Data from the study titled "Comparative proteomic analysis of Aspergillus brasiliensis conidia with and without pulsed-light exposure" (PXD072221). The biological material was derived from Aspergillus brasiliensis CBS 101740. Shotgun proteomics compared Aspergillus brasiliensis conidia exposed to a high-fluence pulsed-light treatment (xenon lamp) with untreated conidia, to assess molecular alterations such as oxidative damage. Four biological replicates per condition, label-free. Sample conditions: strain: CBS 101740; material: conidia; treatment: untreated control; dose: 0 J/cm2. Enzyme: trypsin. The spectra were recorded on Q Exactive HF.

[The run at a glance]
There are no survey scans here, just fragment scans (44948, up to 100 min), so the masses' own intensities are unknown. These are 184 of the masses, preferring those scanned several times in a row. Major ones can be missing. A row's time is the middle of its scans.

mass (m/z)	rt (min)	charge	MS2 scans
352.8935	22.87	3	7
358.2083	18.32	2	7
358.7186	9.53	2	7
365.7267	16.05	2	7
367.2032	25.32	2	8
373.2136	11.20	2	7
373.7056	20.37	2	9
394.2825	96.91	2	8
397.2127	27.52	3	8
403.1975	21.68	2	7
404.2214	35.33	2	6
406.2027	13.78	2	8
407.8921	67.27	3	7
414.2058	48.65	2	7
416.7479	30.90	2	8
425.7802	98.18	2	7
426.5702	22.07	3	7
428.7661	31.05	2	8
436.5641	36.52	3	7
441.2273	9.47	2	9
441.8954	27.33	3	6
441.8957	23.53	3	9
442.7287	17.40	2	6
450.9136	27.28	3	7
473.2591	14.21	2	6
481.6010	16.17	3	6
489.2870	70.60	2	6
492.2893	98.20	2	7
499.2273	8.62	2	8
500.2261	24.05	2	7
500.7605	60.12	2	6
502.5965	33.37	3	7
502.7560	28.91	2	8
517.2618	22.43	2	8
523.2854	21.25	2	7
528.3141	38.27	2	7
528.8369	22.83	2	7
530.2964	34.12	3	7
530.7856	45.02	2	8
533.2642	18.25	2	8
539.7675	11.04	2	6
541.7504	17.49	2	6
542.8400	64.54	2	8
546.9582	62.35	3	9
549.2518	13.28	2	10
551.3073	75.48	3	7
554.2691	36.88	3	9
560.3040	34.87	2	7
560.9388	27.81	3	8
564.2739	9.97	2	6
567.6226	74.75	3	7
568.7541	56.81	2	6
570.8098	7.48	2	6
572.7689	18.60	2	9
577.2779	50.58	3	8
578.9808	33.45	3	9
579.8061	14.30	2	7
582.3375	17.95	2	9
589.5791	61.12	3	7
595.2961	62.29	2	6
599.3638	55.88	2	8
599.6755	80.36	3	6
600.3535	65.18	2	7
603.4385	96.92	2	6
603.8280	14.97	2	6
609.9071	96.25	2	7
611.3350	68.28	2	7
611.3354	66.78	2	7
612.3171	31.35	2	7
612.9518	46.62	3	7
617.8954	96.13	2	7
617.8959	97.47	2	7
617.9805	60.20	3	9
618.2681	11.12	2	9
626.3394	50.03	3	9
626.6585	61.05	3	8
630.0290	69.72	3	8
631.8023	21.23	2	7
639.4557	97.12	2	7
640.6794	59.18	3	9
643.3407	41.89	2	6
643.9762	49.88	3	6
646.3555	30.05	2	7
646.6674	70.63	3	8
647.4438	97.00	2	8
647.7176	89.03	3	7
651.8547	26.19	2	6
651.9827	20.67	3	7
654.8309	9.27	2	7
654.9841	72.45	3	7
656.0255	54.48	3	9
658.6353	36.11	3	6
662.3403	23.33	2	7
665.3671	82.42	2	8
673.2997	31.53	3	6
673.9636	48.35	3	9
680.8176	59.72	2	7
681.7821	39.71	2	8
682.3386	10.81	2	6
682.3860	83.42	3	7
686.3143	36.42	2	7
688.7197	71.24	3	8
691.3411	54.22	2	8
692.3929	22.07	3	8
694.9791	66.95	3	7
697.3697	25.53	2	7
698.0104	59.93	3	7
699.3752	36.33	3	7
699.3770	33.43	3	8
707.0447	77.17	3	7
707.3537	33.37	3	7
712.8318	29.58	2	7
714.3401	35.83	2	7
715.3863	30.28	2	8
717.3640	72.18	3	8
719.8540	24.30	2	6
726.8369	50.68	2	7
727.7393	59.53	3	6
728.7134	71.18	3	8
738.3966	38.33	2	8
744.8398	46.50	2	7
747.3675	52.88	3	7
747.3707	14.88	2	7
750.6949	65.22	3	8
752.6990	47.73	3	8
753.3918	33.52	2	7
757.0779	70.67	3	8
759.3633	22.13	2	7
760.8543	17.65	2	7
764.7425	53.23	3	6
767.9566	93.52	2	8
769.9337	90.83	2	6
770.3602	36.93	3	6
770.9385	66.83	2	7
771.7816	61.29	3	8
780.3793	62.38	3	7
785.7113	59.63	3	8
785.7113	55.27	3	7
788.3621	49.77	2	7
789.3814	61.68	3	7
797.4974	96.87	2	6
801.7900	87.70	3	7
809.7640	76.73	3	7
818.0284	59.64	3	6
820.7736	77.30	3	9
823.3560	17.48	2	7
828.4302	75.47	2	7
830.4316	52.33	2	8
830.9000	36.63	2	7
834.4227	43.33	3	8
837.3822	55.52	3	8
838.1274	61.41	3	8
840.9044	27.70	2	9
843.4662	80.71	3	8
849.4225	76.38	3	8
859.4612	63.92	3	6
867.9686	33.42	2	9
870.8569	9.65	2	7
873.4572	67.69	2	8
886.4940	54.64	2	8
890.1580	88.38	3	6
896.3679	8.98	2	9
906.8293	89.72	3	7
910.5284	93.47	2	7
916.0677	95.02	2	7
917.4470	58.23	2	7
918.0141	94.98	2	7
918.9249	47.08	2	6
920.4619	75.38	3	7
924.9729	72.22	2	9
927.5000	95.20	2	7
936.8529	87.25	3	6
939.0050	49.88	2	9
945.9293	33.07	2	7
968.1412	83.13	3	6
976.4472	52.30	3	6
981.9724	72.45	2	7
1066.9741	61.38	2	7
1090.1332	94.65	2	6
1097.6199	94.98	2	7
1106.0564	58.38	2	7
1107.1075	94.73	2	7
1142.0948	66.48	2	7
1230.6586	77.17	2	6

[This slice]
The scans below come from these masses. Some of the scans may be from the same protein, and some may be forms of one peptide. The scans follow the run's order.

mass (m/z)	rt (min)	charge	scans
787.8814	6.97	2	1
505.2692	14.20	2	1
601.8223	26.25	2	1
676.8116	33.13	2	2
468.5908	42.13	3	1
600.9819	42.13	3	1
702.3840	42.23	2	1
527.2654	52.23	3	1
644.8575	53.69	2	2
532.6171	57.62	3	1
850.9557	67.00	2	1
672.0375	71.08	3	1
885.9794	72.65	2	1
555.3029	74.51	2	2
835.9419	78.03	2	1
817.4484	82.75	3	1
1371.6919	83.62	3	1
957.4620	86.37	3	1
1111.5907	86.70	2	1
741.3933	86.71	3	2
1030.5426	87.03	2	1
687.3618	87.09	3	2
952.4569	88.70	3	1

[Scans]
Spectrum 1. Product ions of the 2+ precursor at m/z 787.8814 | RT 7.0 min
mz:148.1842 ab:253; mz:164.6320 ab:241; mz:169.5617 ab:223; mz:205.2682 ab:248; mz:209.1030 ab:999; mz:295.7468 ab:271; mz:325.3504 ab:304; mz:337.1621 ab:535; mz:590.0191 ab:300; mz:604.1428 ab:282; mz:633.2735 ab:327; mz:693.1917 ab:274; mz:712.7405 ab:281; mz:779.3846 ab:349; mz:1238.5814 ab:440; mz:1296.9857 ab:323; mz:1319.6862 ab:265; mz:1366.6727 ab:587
Top hit: AHQASEAGVEEYRK
Certainty: 0.60
Lower-ranked matches: another sequence or form (confidence 0.40)
Protein: Uncharacterized protein (ASPBRDRAFT_341015, A0A1L9U753), if the peptide is right
What each peak is: 209.1030 [b_2]; 337.1621 [b_3]; 1238.5814 [y_11]; 1366.6727 [y_12]

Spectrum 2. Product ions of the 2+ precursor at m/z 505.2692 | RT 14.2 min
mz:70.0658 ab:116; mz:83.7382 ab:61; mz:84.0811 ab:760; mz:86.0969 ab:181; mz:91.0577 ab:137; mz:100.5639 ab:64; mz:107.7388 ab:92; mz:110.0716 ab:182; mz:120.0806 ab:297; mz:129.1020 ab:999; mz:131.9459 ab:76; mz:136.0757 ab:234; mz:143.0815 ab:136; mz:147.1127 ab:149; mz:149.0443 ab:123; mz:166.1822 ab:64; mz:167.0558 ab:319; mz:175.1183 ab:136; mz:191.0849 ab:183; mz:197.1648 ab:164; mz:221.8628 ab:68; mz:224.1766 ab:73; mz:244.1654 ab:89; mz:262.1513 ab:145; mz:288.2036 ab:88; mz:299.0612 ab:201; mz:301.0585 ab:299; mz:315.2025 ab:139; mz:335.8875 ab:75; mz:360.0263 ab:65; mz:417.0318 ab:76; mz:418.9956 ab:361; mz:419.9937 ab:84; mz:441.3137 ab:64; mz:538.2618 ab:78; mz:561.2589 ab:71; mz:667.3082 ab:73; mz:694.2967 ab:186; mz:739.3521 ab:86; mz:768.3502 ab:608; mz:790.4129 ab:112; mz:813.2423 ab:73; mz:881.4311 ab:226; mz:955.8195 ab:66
Top hit: KLTEFESR
Certainty: 0.99
Lower-ranked matches: none in contention
Protein: Uncharacterized protein (ASPBRDRAFT_341015, A0A1L9U753)
What each peak is: 84.0811 [immonium K-NH3]; 86.0969 [immonium L/I]; 120.0806 [immonium F]; 175.1183 [y_1]; 224.1766 [b_2-H2O]; 262.1513 [y_2]; 538.2618 [y_4]; 667.3082 [y_5]; 768.3502 [y_6]; 881.4311 [y_7]

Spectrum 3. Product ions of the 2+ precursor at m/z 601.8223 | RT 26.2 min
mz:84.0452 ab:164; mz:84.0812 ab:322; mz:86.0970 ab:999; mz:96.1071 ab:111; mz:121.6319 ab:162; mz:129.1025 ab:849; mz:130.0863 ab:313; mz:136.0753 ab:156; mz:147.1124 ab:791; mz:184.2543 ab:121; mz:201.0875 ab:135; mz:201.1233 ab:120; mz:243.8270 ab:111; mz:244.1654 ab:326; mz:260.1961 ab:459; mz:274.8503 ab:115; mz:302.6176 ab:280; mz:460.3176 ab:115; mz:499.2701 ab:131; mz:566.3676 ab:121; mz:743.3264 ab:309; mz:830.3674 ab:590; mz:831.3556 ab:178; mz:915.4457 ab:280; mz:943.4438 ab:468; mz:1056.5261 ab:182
Top hit: NLRDEDSILK
Certainty: 0.99
Lower-ranked matches: none in contention
Protein: Uncharacterized protein (ASPBRDRAFT_341015, A0A1L9U753)
What each peak is: 84.0452 [immonium E-H2O]; 84.0812 [immonium K-NH3]; 86.0970 [immonium L/I]; 129.1025 [y_1-H2O]; 130.0863 [y_1-NH3]; 147.1124 [y_1]; 201.1233 [int(SI)]; 260.1961 [y_2]; 460.3176 [y_4]; 499.2701 [b_4]; 743.3264 [b_6]; 830.3674 [b_7]; 915.4457 [a_8]; 943.4438 [b_8]; 1056.5261 [b_9]

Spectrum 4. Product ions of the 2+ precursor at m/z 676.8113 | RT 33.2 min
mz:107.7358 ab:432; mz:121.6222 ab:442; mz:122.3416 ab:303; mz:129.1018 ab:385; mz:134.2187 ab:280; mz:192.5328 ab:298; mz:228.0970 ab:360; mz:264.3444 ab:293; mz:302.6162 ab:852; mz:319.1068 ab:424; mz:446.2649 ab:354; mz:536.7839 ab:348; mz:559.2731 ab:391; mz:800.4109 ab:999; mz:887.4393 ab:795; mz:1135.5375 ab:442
Top hit: GC(+57.02)TFSPQEGLEK
Certainty: 0.90
Lower-ranked matches: none in contention
Protein: Uncharacterized protein (ASPBRDRAFT_341015, A0A1L9U753)
What each peak is: 129.1018 [y_1-H2O]; 319.1068 [b_3]; 446.2649 [y_4]; 559.2731 [y_10-H2O++]; 800.4109 [y_7]; 887.4393 [y_8]

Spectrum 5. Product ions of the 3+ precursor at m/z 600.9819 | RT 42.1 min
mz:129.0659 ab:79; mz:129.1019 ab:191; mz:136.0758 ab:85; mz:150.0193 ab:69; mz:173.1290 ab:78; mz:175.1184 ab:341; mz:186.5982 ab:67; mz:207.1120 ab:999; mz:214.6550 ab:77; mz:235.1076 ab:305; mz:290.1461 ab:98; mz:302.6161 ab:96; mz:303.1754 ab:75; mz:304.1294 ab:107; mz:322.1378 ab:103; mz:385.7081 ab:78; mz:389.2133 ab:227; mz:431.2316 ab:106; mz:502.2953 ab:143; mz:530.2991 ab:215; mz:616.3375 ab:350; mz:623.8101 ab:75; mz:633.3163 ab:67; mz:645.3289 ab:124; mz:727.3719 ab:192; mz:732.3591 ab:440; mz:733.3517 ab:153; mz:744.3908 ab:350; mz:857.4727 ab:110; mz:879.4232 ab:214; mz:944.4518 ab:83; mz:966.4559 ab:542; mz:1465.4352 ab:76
Top hit: M(+15.99)PQKLDSQLQNIVDR
Certainty: 0.99
Lower-ranked matches: none in contention
Protein: Uncharacterized protein (ASPBRDRAFT_341015, A0A1L9U753)
What each peak is: 175.1184 [y_1]; 186.5982 [y_3-NH3++]; 290.1461 [y_2]; 389.2133 [y_3]; 502.2953 [y_4]; 616.3375 [y_5]; 727.3719 [y_6-NH3]; 744.3908 [y_6]; 857.4727 [y_7]; 944.4518 [b_8]
Probably co-isolated: SFSFSDVQQR [z=2] - 235.1076 [b_2]; 303.1754 [y_2]; 322.1378 [b_3]; 431.2316 [y_3]; 530.2991 [y_4]; 645.3289 [y_5]; 732.3591 [y_6]; 879.4232 [y_7]; 966.4559 [y_8]

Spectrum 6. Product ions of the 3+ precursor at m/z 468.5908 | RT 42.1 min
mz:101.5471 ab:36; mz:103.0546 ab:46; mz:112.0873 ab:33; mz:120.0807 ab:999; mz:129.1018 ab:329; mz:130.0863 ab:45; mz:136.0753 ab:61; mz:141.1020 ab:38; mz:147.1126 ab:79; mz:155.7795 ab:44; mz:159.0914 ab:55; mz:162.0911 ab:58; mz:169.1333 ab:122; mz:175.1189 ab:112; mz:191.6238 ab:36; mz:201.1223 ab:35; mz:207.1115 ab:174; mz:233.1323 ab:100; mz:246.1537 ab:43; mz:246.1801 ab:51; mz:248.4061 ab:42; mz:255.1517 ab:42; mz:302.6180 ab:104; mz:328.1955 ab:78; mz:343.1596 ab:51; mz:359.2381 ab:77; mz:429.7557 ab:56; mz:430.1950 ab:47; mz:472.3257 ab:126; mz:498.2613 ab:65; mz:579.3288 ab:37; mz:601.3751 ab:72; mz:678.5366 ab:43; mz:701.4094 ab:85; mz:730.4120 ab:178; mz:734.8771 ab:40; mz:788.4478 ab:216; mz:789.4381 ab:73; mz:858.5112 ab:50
Top hit: M(+15.99)LADVKEELLAR
Certainty: 0.99
Lower-ranked matches: none in contention
Protein: Uncharacterized protein (ASPBRDRAFT_341015, A0A1L9U753)
What each peak is: 112.0873 [immonium R-NH3]; 175.1189 [y_1]; 233.1323 [a_2]; 246.1537 [y_2]; 359.2381 [y_3]; 429.7557 [y_7++]; 472.3257 [y_4]; 601.3751 [y_5]; 730.4120 [y_6]; 858.5112 [y_7]

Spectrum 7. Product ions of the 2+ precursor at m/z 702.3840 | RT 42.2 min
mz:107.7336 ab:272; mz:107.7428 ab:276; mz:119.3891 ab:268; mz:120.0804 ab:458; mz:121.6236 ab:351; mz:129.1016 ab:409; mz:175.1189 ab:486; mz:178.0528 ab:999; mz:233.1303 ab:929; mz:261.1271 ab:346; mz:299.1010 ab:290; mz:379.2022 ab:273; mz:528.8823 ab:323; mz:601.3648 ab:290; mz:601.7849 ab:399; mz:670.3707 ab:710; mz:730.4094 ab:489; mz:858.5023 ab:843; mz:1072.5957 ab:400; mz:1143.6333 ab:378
Same neutral mass as scan 6, in a different charge state and at about the same time. The peaks in common include scan 6's y_1, y_5, y_6 and y_7.
Top hit: M(+15.99)LADVKEELLAR
Certainty: 0.99
Lower-ranked matches: none in contention
Protein: Uncharacterized protein (ASPBRDRAFT_341015, A0A1L9U753)
What each peak is: 175.1189 [y_1]; 233.1303 [a_2]; 261.1271 [b_2]; 601.3648 [y_5]; 730.4094 [y_6]; 858.5023 [y_7]; 1072.5957 [y_9]; 1143.6333 [y_10]

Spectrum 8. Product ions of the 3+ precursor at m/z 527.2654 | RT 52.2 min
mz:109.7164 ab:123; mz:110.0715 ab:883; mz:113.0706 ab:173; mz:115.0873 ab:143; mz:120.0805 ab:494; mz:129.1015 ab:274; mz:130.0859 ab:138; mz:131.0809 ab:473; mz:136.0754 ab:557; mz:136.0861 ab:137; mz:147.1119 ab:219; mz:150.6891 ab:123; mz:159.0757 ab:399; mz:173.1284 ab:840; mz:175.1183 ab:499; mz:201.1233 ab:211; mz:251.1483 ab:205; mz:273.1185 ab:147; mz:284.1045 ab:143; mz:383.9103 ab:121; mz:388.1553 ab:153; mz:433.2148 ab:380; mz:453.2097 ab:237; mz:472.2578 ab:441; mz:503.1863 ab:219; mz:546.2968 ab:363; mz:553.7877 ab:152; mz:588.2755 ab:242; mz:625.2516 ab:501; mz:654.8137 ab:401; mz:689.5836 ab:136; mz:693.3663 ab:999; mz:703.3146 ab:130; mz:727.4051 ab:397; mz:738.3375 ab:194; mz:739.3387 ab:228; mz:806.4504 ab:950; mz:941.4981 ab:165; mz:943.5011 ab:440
Top hit: ASLDSYHLFINGSR
Certainty: 0.99
Lower-ranked matches: none in contention
Protein: Uncharacterized protein (ASPBRDRAFT_341015, A0A1L9U753)
What each peak is: 110.0715 [immonium H]; 120.0805 [immonium F]; 131.0809 [a_2]; 136.0754 [immonium Y]; 159.0757 [b_2]; 173.1284 [int(SL-CO)]; 175.1183 [y_1]; 201.1233 [int(SL)]; 251.1483 [int(HL)]; 433.2148 [y_4]; 472.2578 [y_8++]; 503.1863 [int(DSYH)]; 546.2968 [y_5]; 553.7877 [y_9++]; 654.8137 [y_11++]; 693.3663 [y_6]; 806.4504 [y_7]; 943.5011 [y_8]

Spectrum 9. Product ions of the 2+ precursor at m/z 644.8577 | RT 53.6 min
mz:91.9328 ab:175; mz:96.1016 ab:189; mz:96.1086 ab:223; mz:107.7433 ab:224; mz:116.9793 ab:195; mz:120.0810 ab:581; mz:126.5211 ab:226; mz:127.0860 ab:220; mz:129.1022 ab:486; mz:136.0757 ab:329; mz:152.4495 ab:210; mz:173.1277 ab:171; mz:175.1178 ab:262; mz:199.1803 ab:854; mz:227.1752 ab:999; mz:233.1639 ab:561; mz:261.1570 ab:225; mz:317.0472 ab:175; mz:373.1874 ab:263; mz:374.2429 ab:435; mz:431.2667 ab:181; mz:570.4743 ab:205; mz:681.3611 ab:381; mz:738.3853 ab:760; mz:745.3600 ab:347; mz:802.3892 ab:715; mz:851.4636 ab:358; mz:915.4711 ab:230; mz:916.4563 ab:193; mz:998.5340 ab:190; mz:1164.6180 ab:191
Top hit: IIFIGPPASAM(+15.99)R
Certainty: 0.90
Lower-ranked matches: none in contention
Protein: Uncharacterized protein (ASPBRDRAFT_341015, A0A1L9U753)
What each peak is: 120.0810 [immonium F]; 175.1178 [y_1]; 199.1803 [a_2]; 227.1752 [b_2]; 373.1874 [y_7++]; 374.2429 [b_3]; 431.2667 [int(IFIG)]; 738.3853 [y_8-CH4SO]; 745.3600 [y_7]; 802.3892 [y_8]; 915.4711 [y_9]

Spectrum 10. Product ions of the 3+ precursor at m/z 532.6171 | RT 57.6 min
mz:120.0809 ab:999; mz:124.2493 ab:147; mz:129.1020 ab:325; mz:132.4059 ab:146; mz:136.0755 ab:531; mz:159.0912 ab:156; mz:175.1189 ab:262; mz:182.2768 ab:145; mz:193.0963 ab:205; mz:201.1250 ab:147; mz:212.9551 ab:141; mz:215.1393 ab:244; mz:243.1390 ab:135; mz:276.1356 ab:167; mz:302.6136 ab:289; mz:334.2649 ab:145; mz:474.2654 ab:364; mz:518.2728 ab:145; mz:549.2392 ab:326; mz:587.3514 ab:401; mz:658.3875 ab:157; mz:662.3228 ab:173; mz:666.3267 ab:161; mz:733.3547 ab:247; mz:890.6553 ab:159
Top hit: HNEPALAFQLELGR picked at isotope +1
Certainty: 0.90
Lower-ranked matches: none in contention
Protein: Uncharacterized protein (ASPBRDRAFT_341015, A0A1L9U753)
What each peak is: 120.0809 [immonium F]; 175.1189 [y_1]; 276.1356 [int(FQ)]; 474.2654 [y_4]; 549.2392 [b_5]; 587.3514 [y_5]; 662.3228 [b_6]; 733.3547 [b_7]

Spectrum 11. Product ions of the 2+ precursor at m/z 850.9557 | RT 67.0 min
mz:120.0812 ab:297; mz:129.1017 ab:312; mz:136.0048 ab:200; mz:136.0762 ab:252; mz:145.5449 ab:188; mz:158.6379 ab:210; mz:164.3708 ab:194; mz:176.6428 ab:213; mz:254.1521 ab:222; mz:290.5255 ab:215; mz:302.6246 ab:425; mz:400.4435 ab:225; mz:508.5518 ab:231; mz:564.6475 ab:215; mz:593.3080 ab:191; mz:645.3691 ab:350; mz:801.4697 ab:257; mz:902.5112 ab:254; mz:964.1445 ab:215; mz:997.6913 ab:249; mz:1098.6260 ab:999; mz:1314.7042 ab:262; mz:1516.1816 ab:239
Top hit: ILC(+57.02)TDPVTGVPYPLR
Certainty: 0.90
Lower-ranked matches: none in contention
Protein: Uncharacterized protein (ASPBRDRAFT_341015, A0A1L9U753)
What each peak is: 136.0762 [immonium Y]; 254.1521 [int(GVP)]; 645.3691 [y_5]; 801.4697 [y_7]; 902.5112 [y_8]; 1098.6260 [y_10]; 1314.7042 [y_12]

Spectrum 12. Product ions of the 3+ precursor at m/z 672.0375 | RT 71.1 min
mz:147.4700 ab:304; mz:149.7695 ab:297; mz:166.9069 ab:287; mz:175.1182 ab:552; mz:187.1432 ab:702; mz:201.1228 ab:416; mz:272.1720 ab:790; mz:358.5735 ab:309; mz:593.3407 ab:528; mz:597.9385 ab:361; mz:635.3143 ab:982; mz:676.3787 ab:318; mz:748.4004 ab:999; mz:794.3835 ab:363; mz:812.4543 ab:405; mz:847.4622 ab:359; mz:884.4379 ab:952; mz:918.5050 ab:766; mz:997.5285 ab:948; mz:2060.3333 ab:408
Top hit: LTAERPDTIVAVLC(+57.02)GAVTK
Certainty: 0.90
Lower-ranked matches: none in contention
Protein: Uncharacterized protein (ASPBRDRAFT_341015, A0A1L9U753)
What each peak is: 187.1432 [a_2]; 201.1228 [y_4-NH3++]; 635.3143 [y_6]; 748.4004 [y_7]; 847.4622 [y_8]; 884.4379 [b_8]; 918.5050 [y_9]; 997.5285 [b_9]

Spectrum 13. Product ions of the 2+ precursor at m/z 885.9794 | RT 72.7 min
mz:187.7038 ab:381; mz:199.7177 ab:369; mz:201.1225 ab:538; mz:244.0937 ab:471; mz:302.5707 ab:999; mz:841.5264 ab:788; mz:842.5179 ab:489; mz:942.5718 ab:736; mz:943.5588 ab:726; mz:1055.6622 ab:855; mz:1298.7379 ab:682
Top hit: VENENELTGVLNVAIR picked at isotope +1
Certainty: 0.90
Lower-ranked matches: none in contention
Protein: Uncharacterized protein (ASPBRDRAFT_341015, A0A1L9U753)
What each peak is: 201.1225 [a_2]; 244.0937 [int(EN)]; 841.5264 [y_8]; 942.5718 [y_9]; 1055.6622 [y_10]; 1298.7379 [y_12]

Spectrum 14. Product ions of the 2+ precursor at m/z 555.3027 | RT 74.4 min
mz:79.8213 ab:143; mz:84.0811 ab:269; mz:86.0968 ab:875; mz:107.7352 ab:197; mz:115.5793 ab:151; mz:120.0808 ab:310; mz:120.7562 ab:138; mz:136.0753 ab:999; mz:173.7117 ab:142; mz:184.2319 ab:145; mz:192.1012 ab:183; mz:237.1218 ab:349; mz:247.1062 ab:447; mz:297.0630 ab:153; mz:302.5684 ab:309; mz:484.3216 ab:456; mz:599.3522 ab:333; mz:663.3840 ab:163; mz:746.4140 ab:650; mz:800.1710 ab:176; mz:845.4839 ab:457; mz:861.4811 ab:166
Top hit: YTVFDVLPR
Certainty: 0.99
Lower-ranked matches: none in contention
Protein: Uncharacterized protein (ASPBRDRAFT_341015, A0A1L9U753)
What each peak is: 86.0968 [immonium L/I]; 120.0808 [immonium F]; 136.0753 [immonium Y]; 237.1218 [a_2]; 247.1062 [b_2-H2O]; 484.3216 [y_4]; 599.3522 [y_5]; 746.4140 [y_6]; 845.4839 [y_7]

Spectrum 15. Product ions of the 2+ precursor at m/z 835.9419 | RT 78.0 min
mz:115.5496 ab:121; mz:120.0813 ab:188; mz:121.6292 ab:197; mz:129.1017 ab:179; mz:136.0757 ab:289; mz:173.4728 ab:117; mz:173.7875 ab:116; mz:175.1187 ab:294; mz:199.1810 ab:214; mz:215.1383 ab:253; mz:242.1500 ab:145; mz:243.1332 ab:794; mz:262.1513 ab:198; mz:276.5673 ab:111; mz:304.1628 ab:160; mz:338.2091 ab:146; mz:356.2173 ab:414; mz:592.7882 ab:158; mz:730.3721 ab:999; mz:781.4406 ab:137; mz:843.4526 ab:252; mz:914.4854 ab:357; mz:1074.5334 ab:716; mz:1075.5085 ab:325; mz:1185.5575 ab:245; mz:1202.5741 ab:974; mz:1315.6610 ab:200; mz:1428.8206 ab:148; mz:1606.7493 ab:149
Top hit: ELLIQC(+57.02)ALPSLEER
Certainty: 0.99
Lower-ranked matches: none in contention
Protein: Uncharacterized protein (ASPBRDRAFT_341015, A0A1L9U753)
What each peak is: 175.1187 [y_1]; 215.1383 [a_2]; 242.1500 [int(IQ)]; 243.1332 [b_2]; 304.1628 [y_2]; 338.2091 [b_3-H2O]; 356.2173 [b_3]; 592.7882 [y_10-H2O++]; 730.3721 [y_6]; 843.4526 [y_7]; 914.4854 [y_8]; 1074.5334 [y_9]; 1185.5575 [y_10-NH3]; 1202.5741 [y_10]; 1315.6610 [y_11]

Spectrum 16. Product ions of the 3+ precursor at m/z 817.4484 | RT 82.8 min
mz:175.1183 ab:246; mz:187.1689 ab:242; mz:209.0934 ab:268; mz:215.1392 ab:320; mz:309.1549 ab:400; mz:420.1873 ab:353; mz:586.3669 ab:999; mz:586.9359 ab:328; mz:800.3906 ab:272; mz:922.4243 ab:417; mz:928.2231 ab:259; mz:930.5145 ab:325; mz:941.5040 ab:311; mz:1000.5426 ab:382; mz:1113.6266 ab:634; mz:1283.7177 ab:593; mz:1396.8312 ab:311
Top hit: QPGATLEAGDILGILALDDPSRVK picked at isotope +1
Certainty: 0.90
Lower-ranked matches: none in contention
Protein: Uncharacterized protein (ASPBRDRAFT_341015, A0A1L9U753)
What each peak is: 209.0934 [b_2-NH3]; 215.1392 [int(TL)]; 586.3669 [y_5]; 922.4243 [b_10-H2O]; 941.5040 [y_18++]; 1000.5426 [y_9]; 1113.6266 [y_10]; 1283.7177 [y_12]; 1396.8312 [y_13]

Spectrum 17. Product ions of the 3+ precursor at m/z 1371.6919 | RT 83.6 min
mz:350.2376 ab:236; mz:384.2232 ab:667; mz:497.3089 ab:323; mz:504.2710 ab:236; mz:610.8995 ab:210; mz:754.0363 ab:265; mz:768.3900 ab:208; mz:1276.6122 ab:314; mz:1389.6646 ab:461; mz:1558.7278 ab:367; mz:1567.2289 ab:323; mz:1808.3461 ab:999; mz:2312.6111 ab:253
Top hit: AIAQIPSLADQRPPVGEC(+57.02)IDYSELVLDDTDNLVEISR picked at isotope +1
Certainty: 0.60
Lower-ranked matches: another sequence or form (confidence 0.40)
Protein: Uncharacterized protein (ASPBRDRAFT_341015, A0A1L9U753), if the peptide is right
What each peak is: 384.2232 [b_4]; 497.3089 [b_5]; 504.2710 [y_4]; 1276.6122 [y_11]; 1389.6646 [y_12]; 1808.3461 [y_32++]

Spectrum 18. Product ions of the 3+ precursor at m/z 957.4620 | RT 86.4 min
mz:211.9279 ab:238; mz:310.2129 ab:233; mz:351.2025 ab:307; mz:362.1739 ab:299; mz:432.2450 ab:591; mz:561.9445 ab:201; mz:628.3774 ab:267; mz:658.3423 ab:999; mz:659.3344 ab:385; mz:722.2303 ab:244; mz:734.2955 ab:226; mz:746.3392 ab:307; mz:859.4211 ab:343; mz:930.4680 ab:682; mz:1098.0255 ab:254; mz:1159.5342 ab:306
Top hit: IGM(+15.99)ADELIPYFSVAWNDPENPAAGFK picked at isotope +2
Certainty: 0.60
Lower-ranked matches: another sequence or form (confidence 0.40)
Protein: Uncharacterized protein (ASPBRDRAFT_341015, A0A1L9U753), if the peptide is right
What each peak is: 351.2025 [y_3]; 746.3392 [b_7]; 859.4211 [b_8]; 930.4680 [y_9]; 1159.5342 [y_11]

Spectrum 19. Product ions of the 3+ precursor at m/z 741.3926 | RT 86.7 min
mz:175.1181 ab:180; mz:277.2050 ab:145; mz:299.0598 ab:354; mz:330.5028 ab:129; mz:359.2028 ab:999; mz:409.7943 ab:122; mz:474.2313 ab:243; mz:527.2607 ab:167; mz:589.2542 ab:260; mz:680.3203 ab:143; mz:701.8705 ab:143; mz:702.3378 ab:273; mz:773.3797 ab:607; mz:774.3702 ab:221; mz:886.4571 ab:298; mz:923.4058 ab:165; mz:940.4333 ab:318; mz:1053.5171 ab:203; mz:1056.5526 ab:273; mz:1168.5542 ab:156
Top hit: QPGATLEAGDILGILALDDPSR
Certainty: 0.90
Lower-ranked matches: none in contention
Protein: Uncharacterized protein (ASPBRDRAFT_341015, A0A1L9U753)
What each peak is: 175.1181 [y_1]; 359.2028 [y_3]; 474.2313 [y_4]; 589.2542 [y_5]; 680.3203 [b_7-NH3]; 702.3378 [y_6]; 773.3797 [y_7]; 886.4571 [y_8]; 923.4058 [b_10-NH3]; 940.4333 [b_10]; 1053.5171 [b_11]; 1056.5526 [y_10]

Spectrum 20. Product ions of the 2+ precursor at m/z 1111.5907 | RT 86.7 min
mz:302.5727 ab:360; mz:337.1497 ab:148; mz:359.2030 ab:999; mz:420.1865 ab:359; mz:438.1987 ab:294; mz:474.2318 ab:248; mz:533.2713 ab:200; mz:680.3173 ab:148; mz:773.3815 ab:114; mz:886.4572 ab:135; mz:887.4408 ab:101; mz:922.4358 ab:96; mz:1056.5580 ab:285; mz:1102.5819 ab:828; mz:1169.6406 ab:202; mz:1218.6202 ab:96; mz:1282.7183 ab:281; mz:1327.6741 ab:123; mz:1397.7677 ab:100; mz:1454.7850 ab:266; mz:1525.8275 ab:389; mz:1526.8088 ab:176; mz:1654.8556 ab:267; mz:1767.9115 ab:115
The same neutral mass as scan 19, at another charge and at about the same time. The peaks in common include scan 19's y_3, y_4, y_7, y_8 and y_10.
Top hit: QPGATLEAGDILGILALDDPSR
Certainty: 0.99
Lower-ranked matches: none in contention
Protein: Uncharacterized protein (ASPBRDRAFT_341015, A0A1L9U753)
What each peak is: 337.1497 [b_4-NH3]; 359.2030 [y_3]; 438.1987 [b_5-NH3]; 474.2318 [y_4]; 680.3173 [b_7-NH3]; 773.3815 [y_7]; 886.4572 [y_8]; 922.4358 [b_10-H2O]; 1056.5580 [y_10]; 1102.5819 [prec-H2O++]; 1169.6406 [y_11]; 1282.7183 [y_12]; 1397.7677 [y_13]; 1454.7850 [y_14]; 1525.8275 [y_15]; 1654.8556 [y_16]

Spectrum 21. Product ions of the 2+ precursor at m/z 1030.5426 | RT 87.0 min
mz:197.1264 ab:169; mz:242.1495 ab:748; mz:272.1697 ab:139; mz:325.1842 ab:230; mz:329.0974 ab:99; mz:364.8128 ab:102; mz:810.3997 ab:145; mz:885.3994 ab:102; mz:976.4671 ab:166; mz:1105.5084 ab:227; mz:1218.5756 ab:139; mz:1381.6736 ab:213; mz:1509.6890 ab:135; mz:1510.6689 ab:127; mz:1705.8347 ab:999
Top hit: GAIIPVQYLEDAEEFLPR
Certainty: 0.90
Lower-ranked matches: none in contention
Protein: Uncharacterized protein (ASPBRDRAFT_341015, A0A1L9U753)
What each peak is: 197.1264 [int(PV)]; 242.1495 [b_3]; 272.1697 [y_2]; 325.1842 [int(PVQ)]; 976.4671 [y_8]; 1105.5084 [y_9]; 1705.8347 [y_14]

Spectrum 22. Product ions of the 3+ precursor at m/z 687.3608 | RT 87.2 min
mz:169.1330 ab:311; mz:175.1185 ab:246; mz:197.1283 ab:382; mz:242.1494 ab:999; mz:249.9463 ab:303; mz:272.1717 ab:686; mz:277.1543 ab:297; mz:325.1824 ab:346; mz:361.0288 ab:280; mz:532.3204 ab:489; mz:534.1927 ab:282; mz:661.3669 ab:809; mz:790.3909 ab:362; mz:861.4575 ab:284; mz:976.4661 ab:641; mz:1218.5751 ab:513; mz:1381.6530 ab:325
Same neutral mass as scan 21, in a different charge state and at about the same time. The peaks in common include that scan's b_3, y_2 and y_8.
Top hit: GAIIPVQYLEDAEEFLPR
Certainty: 0.90
Lower-ranked matches: none in contention
Protein: Uncharacterized protein (ASPBRDRAFT_341015, A0A1L9U753)
What each peak is: 169.1330 [int(PV-CO)]; 175.1185 [y_1]; 197.1283 [int(PV)]; 242.1494 [b_3]; 272.1717 [y_2]; 277.1543 [int(YL)]; 532.3204 [y_4]; 661.3669 [y_5]; 861.4575 [y_7]; 976.4661 [y_8]; 1381.6530 [y_11]

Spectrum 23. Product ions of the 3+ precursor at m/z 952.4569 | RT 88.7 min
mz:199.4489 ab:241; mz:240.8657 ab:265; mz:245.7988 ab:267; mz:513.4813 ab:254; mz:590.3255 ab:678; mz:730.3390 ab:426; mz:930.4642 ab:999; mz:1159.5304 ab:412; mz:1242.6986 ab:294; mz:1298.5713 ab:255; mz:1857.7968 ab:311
Top hit: IGMADELIPYFSVAWNDPENPAAGFK picked at isotope +3
Certainty: 0.60
Lower-ranked matches: another sequence or form (confidence 0.40)
Protein: Uncharacterized protein (ASPBRDRAFT_341015, A0A1L9U753), if the peptide is right
What each peak is: 590.3255 [y_6]; 730.3390 [b_7]; 930.4642 [y_9]; 1159.5304 [y_11]

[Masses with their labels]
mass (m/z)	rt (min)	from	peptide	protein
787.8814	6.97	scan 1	AHQASEAGVEEYRK (uncertain)	Uncharacterized protein (A0A1L9U753), if the peptide is right
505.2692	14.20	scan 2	KLTEFESR	Uncharacterized protein (A0A1L9U753)
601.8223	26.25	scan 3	NLRDEDSILK	Uncharacterized protein (A0A1L9U753)
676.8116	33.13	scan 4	GC(+57.02)TFSPQEGLEK	Uncharacterized protein (A0A1L9U753)
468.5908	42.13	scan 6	M(+15.99)LADVKEELLAR	Uncharacterized protein (A0A1L9U753)
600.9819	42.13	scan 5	M(+15.99)PQKLDSQLQNIVDR	Uncharacterized protein (A0A1L9U753)
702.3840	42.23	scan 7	M(+15.99)LADVKEELLAR	Uncharacterized protein (A0A1L9U753)
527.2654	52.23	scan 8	ASLDSYHLFINGSR	Uncharacterized protein (A0A1L9U753)
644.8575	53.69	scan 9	IIFIGPPASAM(+15.99)R	Uncharacterized protein (A0A1L9U753)
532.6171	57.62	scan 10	HNEPALAFQLELGR picked at isotope +1	Uncharacterized protein (A0A1L9U753)
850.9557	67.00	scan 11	ILC(+57.02)TDPVTGVPYPLR	Uncharacterized protein (A0A1L9U753)
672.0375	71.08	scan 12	LTAERPDTIVAVLC(+57.02)GAVTK	Uncharacterized protein (A0A1L9U753)
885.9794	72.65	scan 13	VENENELTGVLNVAIR picked at isotope +1	Uncharacterized protein (A0A1L9U753)
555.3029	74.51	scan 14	YTVFDVLPR	Uncharacterized protein (A0A1L9U753)
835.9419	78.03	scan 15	ELLIQC(+57.02)ALPSLEER	Uncharacterized protein (A0A1L9U753)
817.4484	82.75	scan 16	QPGATLEAGDILGILALDDPSRVK picked at isotope +1	Uncharacterized protein (A0A1L9U753)
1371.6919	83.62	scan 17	AIAQIPSLADQRPPVGEC(+57.02)IDYSELVLDDTDNLVEISR picked at isotope +1 (uncertain)	Uncharacterized protein (A0A1L9U753), if the peptide is right
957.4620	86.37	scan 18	IGM(+15.99)ADELIPYFSVAWNDPENPAAGFK picked at isotope +2 (uncertain)	Uncharacterized protein (A0A1L9U753), if the peptide is right
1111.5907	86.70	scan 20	QPGATLEAGDILGILALDDPSR	Uncharacterized protein (A0A1L9U753)
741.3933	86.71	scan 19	QPGATLEAGDILGILALDDPSR	Uncharacterized protein (A0A1L9U753)
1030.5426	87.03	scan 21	GAIIPVQYLEDAEEFLPR	Uncharacterized protein (A0A1L9U753)
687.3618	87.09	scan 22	GAIIPVQYLEDAEEFLPR	Uncharacterized protein (A0A1L9U753)
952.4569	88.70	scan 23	IGMADELIPYFSVAWNDPENPAAGFK picked at isotope +3 (uncertain)	Uncharacterized protein (A0A1L9U753), if the peptide is right

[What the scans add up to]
- Scans 2, 3, 4, 5, 6, 7, 8, 9, 10, 11, 12, 13, 14, 15, 16, 19, 20, 21 and 22: 16 peptides of Uncharacterized protein (ASPBRDRAFT_341015, A0A1L9U753). These scans cover residues 159-170, 218-229, 558-576, 625-638, 741-764, 842-856, 933-942, 998-1005, 1016-1029, 1069-1077, 1175-1192, 1225-1240, 1257-1268, 1302-1315 and 1442-1456 of its 2283 residues. Scans 1, 17, 18 and 23 may belong here too.